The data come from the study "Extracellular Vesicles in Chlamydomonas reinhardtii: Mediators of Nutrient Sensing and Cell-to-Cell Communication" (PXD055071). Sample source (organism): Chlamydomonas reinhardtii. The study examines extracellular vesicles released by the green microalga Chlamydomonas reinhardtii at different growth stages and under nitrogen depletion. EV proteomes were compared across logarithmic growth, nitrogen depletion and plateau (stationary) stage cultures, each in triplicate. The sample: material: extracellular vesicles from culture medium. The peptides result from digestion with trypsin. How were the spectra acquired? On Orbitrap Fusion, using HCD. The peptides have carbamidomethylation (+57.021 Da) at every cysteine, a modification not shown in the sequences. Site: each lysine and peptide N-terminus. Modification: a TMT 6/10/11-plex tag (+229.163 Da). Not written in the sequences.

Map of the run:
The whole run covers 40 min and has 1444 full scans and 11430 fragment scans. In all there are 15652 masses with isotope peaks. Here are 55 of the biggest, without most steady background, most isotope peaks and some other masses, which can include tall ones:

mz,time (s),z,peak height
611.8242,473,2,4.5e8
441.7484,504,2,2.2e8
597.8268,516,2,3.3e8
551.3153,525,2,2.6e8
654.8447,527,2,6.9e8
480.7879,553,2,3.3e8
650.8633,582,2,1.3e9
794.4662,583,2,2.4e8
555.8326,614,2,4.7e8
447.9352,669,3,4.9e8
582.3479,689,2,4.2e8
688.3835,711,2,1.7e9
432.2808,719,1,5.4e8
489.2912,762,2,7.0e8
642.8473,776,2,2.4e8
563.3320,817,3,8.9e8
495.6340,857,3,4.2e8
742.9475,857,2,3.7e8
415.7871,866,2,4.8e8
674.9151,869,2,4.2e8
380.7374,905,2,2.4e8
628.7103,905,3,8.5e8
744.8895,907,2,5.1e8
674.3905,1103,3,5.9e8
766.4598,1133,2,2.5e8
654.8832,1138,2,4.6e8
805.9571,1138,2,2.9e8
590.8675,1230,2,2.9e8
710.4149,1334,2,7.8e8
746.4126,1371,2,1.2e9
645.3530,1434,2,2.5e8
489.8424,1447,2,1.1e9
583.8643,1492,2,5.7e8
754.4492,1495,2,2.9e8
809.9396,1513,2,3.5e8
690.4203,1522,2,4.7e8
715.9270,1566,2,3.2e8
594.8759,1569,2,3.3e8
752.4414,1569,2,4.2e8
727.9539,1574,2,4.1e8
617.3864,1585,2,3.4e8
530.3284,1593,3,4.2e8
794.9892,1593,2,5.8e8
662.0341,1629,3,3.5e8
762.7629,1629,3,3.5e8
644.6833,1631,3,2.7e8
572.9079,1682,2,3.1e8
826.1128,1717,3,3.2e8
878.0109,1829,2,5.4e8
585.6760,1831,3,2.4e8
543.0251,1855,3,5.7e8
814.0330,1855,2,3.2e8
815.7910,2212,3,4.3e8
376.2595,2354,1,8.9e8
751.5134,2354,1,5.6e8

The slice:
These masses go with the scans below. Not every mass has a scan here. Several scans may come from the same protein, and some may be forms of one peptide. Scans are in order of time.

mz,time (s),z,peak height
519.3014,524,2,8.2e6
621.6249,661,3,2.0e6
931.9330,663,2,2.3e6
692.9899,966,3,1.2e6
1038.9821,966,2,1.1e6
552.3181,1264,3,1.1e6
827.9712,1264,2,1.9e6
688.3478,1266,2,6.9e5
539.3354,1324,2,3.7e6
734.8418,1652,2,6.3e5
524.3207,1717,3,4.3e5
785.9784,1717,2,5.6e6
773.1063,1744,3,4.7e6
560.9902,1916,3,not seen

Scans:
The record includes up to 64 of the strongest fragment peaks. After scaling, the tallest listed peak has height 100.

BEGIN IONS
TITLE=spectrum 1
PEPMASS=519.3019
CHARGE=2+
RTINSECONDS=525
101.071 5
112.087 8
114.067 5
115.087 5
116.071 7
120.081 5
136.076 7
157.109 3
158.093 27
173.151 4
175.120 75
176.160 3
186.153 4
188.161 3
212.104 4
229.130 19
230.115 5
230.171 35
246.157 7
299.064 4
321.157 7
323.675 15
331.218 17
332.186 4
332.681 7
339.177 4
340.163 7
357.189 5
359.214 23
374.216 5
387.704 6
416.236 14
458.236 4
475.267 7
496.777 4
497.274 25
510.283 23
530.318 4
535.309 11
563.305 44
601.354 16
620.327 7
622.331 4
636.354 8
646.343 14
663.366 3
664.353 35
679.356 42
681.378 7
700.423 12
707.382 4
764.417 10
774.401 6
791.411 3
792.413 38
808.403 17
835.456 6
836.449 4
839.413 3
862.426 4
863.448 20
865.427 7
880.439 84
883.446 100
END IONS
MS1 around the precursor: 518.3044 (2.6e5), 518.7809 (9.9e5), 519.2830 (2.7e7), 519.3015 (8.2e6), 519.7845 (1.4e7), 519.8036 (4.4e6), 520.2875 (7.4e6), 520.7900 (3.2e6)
Match: TAAGAVYR
Confidence: 90%
From: Apple domain-containing protein (CHLRE_16g692200v5, A0A2K3CSI6)
Ions assigned: 175.12 y1, 636.35 y6, 707.38 y7, 331.22 b1, 530.32 b4, 601.35 b5, 700.42 b6, 157.11 y1-H2O, 158.09 y1-NH3, 321.16 y2-NH3, 112.09 Imm-R-NH3, 136.08 Imm-Y, 230.17 intact tag
Apparently also in the isolation window: EGFTQAR (2+, m/z 519.28): 246.16 y2, 374.22 y3, 416.24 b2, 475.27 y4, 563.31 b3, 622.33 y5, 664.35 b4, 679.36 y6, 792.41 b5, 863.45 b6

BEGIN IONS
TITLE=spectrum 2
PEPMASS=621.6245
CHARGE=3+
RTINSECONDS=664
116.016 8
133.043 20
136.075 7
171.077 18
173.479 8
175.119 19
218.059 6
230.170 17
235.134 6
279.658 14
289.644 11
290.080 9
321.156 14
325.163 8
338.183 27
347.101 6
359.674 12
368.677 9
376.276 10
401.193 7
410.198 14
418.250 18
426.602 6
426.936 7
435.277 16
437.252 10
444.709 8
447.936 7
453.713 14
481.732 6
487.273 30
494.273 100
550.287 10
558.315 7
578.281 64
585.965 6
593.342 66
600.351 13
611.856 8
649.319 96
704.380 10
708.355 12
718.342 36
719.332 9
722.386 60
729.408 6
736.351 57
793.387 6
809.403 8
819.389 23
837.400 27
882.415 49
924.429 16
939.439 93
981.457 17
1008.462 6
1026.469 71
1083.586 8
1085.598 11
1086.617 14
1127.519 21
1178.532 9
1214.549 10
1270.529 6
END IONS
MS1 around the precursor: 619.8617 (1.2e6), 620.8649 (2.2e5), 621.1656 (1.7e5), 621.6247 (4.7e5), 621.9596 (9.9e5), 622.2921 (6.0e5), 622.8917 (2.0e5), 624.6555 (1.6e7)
Match: STCASTSGCEVGVYR
Confidence: 99%
From: Apple domain-containing protein (CHLRE_16g692200v5, A0A2K3CSI6)
Ions assigned: 175.12 y1, 338.18 y2, 437.25 y3, 494.27 y4, 593.34 y5, 722.39 y6, 882.42 y7, 939.44 y8, 1026.47 y9, 1127.52 y10, 1214.55 y11, 418.25 b2, 578.28 b3, 649.32 b4, 736.35 b5, 837.40 b6, 924.43 b7, 981.46 b8, 1270.53 b10, 321.16 y2-NH3, 704.38 y6-H2O, 1008.46 y9-H2O, 718.34 b5-H2O, 819.39 b6-H2O, 550.29 a3, 708.36 a5, 809.40 a6, 218.06 internal GC, 290.08 internal CE, 347.10 internal GCE, 133.04 Imm-C(cam), 136.08 Imm-Y, 230.17 intact tag

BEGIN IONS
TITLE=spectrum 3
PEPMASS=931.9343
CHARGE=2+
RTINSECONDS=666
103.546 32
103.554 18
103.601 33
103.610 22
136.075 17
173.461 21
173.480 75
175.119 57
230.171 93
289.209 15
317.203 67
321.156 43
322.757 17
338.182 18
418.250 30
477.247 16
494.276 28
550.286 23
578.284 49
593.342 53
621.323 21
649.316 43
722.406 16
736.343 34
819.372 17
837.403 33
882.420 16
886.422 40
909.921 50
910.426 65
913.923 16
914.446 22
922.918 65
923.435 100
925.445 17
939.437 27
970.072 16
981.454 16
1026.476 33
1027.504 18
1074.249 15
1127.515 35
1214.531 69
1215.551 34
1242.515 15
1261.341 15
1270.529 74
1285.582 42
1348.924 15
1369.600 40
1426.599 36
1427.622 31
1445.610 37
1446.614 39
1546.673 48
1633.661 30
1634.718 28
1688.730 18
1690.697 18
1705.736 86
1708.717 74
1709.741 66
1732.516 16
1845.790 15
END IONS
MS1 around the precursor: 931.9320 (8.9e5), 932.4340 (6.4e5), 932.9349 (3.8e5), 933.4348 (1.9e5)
Same neutral mass as scan 2, in a different charge state and at about the same time. The peaks in common include scan 2's y2, y4, y5, y7, y8, y9, y10 and y11.
Match: STCASTSGCEVGVYR
Confidence: 99%
From: Apple domain-containing protein (CHLRE_16g692200v5, A0A2K3CSI6)
Ions assigned: 175.12 y1, 338.18 y2, 494.28 y4, 593.34 y5, 882.42 y7, 939.44 y8, 1026.48 y9, 1127.52 y10, 1214.53 y11, 1285.58 y12, 1445.61 y13, 1546.67 y14, 317.20 b1, 418.25 b2, 578.28 b3, 649.32 b4, 736.34 b5, 837.40 b6, 981.45 b8, 1270.53 b10, 1369.60 b11, 1426.60 b12, 1688.73 b14, 321.16 y2-NH3, 477.25 y4-NH3, 1427.62 y13-H2O, 819.37 b6-H2O, 289.21 a1, 550.29 a3, 621.32 a4, 922.92 prec-H2O²⁺, 923.44 prec-NH3²⁺, 136.08 Imm-Y, 230.17 intact tag, 1446.61 y13 iso1

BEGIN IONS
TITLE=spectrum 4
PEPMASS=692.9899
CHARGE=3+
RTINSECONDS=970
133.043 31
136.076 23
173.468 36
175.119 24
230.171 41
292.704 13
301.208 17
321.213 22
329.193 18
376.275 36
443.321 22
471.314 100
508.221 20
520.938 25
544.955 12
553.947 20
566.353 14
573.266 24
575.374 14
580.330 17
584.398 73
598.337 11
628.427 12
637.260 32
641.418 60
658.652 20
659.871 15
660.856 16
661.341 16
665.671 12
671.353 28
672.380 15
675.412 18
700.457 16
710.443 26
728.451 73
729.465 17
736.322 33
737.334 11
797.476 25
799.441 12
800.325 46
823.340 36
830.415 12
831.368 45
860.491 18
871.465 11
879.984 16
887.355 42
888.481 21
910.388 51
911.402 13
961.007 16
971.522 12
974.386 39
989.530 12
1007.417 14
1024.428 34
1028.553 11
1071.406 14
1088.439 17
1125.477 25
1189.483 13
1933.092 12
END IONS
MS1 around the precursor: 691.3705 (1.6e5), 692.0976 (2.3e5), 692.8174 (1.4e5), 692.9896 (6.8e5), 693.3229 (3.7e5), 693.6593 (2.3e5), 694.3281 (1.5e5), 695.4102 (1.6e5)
Match: AGLIGSCTNSSYEDM[+15.9949]AR
Confidence: 99%
From: Aconitate hydratase, mitochondrial (CHLRE_01g042750v5, A0A2K3E7I5)
Ions assigned: 175.12 y1, 508.22 y4, 637.26 y5, 800.33 y6, 887.36 y7, 974.39 y8, 1088.44 y9, 1189.48 y10, 301.21 b1, 471.31 b3, 584.40 b4, 641.42 b5, 728.45 b6, 888.48 b7, 989.53 b8, 329.19 y3-CH4SO, 573.27 y5-CH4SO, 736.32 y6-CH4SO, 910.39 y8-CH4SO, 1024.43 y9-CH4SO, 1071.41 y9-NH3, 1125.48 y10-CH4SO, 710.44 b6-H2O, 971.52 b8-H2O, 443.32 a3, 700.46 a6, 860.49 a7, 133.04 Imm-C(cam), 136.08 Imm-Y, 230.17 intact tag

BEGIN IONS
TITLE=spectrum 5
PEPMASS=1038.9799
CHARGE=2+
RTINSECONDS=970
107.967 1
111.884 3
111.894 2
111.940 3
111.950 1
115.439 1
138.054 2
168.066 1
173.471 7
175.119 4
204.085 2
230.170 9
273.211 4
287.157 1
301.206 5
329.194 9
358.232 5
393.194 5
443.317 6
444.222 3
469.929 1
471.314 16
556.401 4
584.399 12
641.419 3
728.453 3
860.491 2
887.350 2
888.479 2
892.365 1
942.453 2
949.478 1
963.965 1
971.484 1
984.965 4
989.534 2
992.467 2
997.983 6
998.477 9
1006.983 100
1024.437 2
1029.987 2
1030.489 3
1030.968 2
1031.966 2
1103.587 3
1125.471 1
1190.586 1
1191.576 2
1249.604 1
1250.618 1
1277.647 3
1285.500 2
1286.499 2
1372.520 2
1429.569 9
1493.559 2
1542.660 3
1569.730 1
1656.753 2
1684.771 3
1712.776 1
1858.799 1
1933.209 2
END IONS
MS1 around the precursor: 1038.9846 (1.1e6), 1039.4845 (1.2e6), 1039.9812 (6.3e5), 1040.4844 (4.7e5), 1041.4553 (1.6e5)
Same neutral mass as scan 4, in a different charge state and at about the same time. The peaks in common include scan 4's b3, b4, b5, b6, b7, b8, y1 and y7.
Match: AGLIGSCTNSSYEDM[+15.9949]AR
Confidence: 99%
From: Aconitate hydratase, mitochondrial (CHLRE_01g042750v5, A0A2K3E7I5)
Ions assigned: 175.12 y1, 393.19 y3, 887.35 y7, 1493.56 y13, 301.21 b1, 358.23 b2, 471.31 b3, 584.40 b4, 641.42 b5, 728.45 b6, 888.48 b7, 989.53 b8, 1103.59 b9, 1190.59 b10, 1277.65 b11, 1569.73 b13, 1684.77 b14, 329.19 y3-CH4SO, 444.22 y4-CH4SO, 1024.44 y9-CH4SO, 1429.57 y13-CH4SO, 1542.66 y14-CH4SO, 273.21 a1, 443.32 a3, 556.40 a4, 860.49 a7, 1006.98 prec-CH4SO²⁺, 1029.99 prec-H2O²⁺, 230.17 intact tag, 1030.49 prec-H2O²⁺ iso1

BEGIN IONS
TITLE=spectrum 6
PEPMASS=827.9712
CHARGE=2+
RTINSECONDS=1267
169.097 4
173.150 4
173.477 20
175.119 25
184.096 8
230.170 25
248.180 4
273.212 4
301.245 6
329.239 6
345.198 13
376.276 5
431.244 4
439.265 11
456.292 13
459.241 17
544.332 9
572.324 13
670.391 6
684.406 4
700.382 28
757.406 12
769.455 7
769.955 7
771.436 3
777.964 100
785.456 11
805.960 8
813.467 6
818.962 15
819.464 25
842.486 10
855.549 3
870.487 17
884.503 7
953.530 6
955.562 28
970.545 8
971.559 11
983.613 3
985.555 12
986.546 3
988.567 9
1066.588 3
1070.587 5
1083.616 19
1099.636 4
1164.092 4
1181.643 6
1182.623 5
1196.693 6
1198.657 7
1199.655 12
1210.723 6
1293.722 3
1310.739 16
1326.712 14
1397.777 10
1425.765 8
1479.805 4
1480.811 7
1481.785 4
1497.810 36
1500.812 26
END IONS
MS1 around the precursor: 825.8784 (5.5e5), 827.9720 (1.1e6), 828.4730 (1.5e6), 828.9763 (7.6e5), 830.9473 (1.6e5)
Match: VQQDLATPGVLER
Confidence: 99%
From: Glutathione synthetase (CHLRE_17g708800v5, A0A2K3CPI0)
Ions assigned: 175.12 y1, 670.39 y6, 771.44 y7, 842.49 y8, 955.56 y9, 1070.59 y10, 1198.66 y11, 1326.71 y12, 329.24 b1, 700.38 b4, 813.47 b5, 884.50 b6, 985.56 b7, 1480.81 b12, 301.25 a1, 818.96 prec-H2O²⁺, 819.46 prec-NH3²⁺, 230.17 intact tag

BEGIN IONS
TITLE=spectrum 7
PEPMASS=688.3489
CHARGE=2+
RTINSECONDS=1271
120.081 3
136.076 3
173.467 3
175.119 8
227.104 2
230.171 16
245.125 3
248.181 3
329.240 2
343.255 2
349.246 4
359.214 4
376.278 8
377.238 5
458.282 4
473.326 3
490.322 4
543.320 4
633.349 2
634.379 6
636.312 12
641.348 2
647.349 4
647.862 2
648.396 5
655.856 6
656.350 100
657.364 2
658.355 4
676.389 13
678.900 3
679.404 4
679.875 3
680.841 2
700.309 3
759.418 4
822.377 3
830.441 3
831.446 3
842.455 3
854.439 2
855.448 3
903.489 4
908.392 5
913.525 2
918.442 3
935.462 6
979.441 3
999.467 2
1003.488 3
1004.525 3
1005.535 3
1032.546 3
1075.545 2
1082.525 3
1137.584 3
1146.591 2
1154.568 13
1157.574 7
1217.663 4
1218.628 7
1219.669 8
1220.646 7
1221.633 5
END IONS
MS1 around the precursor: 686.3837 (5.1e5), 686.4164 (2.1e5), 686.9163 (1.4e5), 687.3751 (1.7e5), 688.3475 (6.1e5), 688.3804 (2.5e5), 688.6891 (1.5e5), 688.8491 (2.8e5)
Match: FLADM[+15.9949]GSFSR
Confidence: 50%
From: Glycoside hydrolase family 42 N-terminal domain-containing protein (CHLRE_02g117250v5, A0A2K3E3E1), if the peptide is right
Ions assigned: 175.12 y1, 700.31 y6, 999.47 y9, 377.24 b1, 490.32 b2, 676.39 b4, 245.13 y2-NH3, 636.31 y6-CH4SO, 822.38 y8-CH4SO, 935.46 y9-CH4SO, 1137.58 b9-CH4SO, 349.25 a1, 648.40 a4, 656.35 prec-CH4SO²⁺, 120.08 Imm-F, 230.17 intact tag

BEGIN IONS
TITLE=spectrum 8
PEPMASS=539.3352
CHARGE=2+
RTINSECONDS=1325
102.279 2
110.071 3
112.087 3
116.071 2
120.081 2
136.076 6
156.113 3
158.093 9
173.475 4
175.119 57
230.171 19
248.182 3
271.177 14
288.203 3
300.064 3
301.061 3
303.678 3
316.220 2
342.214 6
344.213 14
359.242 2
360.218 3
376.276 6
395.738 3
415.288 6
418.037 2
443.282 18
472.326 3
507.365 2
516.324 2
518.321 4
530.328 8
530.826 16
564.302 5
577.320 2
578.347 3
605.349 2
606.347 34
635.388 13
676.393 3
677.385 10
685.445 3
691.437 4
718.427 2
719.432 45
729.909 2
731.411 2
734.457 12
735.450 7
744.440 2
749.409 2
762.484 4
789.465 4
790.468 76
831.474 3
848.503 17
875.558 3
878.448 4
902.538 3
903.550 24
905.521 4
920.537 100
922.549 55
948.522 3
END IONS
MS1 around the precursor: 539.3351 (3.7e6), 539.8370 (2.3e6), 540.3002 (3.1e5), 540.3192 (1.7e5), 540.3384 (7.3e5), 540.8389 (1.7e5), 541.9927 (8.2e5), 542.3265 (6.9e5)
Match: NVYLALR
Confidence: 99%
From: Apple domain-containing protein (CHLRE_16g692200v5, A0A2K3CSI6)
Ions assigned: 175.12 y1, 288.20 y2, 359.24 y3, 472.33 y4, 635.39 y5, 734.46 y6, 344.21 b1, 443.28 b2, 606.35 b3, 719.43 b4, 790.47 b5, 903.55 b6, 158.09 y1-NH3, 271.18 y2-NH3, 342.21 y3-NH3, 316.22 a1, 415.29 a2, 578.35 a3, 691.44 a4, 875.56 a6, 530.33 prec-H2O²⁺, 530.83 prec-NH3²⁺, 112.09 Imm-R-NH3, 136.08 Imm-Y, 230.17 intact tag

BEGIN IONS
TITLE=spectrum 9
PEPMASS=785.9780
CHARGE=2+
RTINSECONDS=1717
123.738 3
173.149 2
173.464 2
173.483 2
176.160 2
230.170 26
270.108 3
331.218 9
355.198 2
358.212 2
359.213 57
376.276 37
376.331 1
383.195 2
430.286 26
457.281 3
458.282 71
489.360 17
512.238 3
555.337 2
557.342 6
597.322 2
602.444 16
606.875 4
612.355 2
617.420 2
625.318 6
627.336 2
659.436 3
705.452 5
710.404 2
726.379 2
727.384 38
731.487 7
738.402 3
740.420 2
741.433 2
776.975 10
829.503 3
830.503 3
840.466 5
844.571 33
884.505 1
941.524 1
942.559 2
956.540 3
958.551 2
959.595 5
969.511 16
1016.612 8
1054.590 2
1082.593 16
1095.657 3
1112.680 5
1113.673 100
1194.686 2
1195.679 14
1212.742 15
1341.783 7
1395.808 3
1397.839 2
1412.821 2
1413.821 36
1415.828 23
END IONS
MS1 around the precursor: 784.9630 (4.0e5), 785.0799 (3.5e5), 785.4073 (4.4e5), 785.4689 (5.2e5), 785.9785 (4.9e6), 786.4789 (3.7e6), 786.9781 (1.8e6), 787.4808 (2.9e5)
Match: EVPGDLELIK
Confidence: 99%
From: Rubisco LSMT substrate-binding domain-containing protein (CHLRE_09g388500v5, A0A2K3DDP1)
Ions assigned: 376.28 y1, 489.36 y2, 602.44 y3, 731.49 y4, 844.57 y5, 959.60 y6, 1016.61 y7, 1113.67 y8, 557.34 y8²⁺, 1212.74 y9, 606.88 y9²⁺, 359.21 b1, 458.28 b2, 555.34 b3, 612.36 b4, 727.38 b5, 840.47 b6, 969.51 b7, 1082.59 b8, 1195.68 b9, 1095.66 y8-H2O, 331.22 a1, 430.29 a2, 776.98 prec-H2O²⁺, 270.11 internal PGD, 383.20 internal PGDL, 512.24 internal PGDLE, 625.32 internal PGDLEL, 230.17 intact tag

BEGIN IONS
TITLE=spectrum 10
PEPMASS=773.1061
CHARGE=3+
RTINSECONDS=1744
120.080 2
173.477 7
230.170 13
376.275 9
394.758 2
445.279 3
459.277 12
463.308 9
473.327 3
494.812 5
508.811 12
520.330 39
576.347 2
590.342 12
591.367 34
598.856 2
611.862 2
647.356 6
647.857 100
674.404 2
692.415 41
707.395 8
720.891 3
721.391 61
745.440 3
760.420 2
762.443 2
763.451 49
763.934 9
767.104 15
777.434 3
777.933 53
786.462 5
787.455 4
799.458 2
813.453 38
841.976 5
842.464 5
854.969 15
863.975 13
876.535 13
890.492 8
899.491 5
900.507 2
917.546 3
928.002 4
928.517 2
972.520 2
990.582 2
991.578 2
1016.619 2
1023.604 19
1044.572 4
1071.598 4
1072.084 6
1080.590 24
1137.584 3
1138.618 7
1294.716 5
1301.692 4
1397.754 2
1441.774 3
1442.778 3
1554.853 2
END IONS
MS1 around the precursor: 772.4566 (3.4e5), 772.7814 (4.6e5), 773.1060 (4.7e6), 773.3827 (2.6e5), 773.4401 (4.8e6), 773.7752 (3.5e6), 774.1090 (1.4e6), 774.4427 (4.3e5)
Match: SNKEVYDFLATAGSK
Confidence: 99%
From: Aconitate hydratase, mitochondrial (CHLRE_01g042750v5, A0A2K3E7I5)
Ions assigned: 376.28 y1, 463.31 y2, 520.33 y3, 591.37 y4, 692.42 y5, 763.45 y6, 876.54 y7, 1023.60 y8, 1301.69 y10, 394.76 b3²⁺, 917.55 b4, 459.28 b4²⁺, 1016.62 b5, 508.81 b5²⁺, 590.34 b6²⁺, 1294.72 b7, 647.86 b7²⁺, 1441.77 b8, 721.39 b8²⁺, 1554.85 b9, 777.93 b9²⁺, 813.45 b10²⁺, 863.98 b11²⁺, 899.49 b12²⁺, 928.00 b13²⁺, 674.40 y5-H2O, 745.44 y6-H2O, 854.97 b11-H2O²⁺, 890.49 b12-H2O²⁺, 767.10 prec-H2O³⁺, 120.08 Imm-F, 230.17 intact tag, 1442.78 b8 iso1

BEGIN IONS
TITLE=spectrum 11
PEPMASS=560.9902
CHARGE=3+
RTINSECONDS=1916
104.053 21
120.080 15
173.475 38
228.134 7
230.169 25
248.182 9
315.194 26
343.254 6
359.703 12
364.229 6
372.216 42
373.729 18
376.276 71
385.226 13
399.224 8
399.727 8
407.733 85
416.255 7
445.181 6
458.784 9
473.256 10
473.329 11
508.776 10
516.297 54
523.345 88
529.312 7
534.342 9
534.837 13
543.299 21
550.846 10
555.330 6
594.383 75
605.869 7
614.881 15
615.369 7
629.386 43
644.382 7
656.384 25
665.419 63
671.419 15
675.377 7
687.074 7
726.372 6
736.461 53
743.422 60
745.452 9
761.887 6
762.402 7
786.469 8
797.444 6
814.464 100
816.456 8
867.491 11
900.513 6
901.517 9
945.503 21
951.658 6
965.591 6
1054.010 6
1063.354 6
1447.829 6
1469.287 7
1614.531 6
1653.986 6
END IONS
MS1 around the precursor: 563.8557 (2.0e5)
Match: AGSALNAMAAAFK
Confidence: 99%
From: Aconitate hydratase, mitochondrial (CHLRE_01g042750v5, A0A2K3E7I5)
Ions assigned: 376.28 y1, 523.35 y2, 594.38 y3, 665.42 y4, 736.46 y5, 867.49 y6, 516.30 b4, 629.39 b5, 743.42 b6, 814.46 b7, 945.50 b8, 797.44 b7-NH3, 786.47 a7, 228.13 internal LN, 104.05 Imm-M, 120.08 Imm-F, 230.17 intact tag

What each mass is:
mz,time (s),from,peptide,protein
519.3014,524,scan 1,TAAGAVYR,Apple domain-containing protein (A0A2K3CSI6)
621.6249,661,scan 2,STCASTSGCEVGVYR,Apple domain-containing protein (A0A2K3CSI6)
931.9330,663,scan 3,STCASTSGCEVGVYR,Apple domain-containing protein (A0A2K3CSI6)
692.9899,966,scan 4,AGLIGSCTNSSYEDM[+15.9949]AR,"Aconitate hydratase, mitochondrial (A0A2K3E7I5)"
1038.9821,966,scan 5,AGLIGSCTNSSYEDM[+15.9949]AR,"Aconitate hydratase, mitochondrial (A0A2K3E7I5)"
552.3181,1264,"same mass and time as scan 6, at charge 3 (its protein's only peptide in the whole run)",VQQDLATPGVLER,Glutathione synthetase (A0A2K3CPI0) (rests on one peptide)
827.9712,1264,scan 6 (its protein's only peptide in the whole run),VQQDLATPGVLER,Glutathione synthetase (A0A2K3CPI0) (rests on one peptide)
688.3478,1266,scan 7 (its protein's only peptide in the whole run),FLADM[+15.9949]GSFSR (uncertain),"Glycoside hydrolase family 42 N-terminal domain-containing protein (A0A2K3E3E1), if the peptide is right (rests on one peptide)"
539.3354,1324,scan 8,NVYLALR,Apple domain-containing protein (A0A2K3CSI6)
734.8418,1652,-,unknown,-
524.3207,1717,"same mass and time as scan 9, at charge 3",EVPGDLELIK,Rubisco LSMT substrate-binding domain-containing protein (A0A2K3DDP1)
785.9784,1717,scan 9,EVPGDLELIK,Rubisco LSMT substrate-binding domain-containing protein (A0A2K3DDP1)
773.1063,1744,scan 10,SNKEVYDFLATAGSK,"Aconitate hydratase, mitochondrial (A0A2K3E7I5)"
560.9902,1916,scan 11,AGSALNAMAAAFK,"Aconitate hydratase, mitochondrial (A0A2K3E7I5)"

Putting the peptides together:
- Scans 1, 2, 3 and 8: 3 peptides of Apple domain-containing protein (CHLRE_16g692200v5, A0A2K3CSI6). These scans cover residues 76-83, 368-374 and 634-648 of its 878 residues.
- Scans 4, 5, 10 and 11: 3 peptides of Aconitate hydratase, mitochondrial (CHLRE_01g042750v5, A0A2K3E7I5). These scans cover residues 187-201, 420-436 and 812-824 of its 828 residues.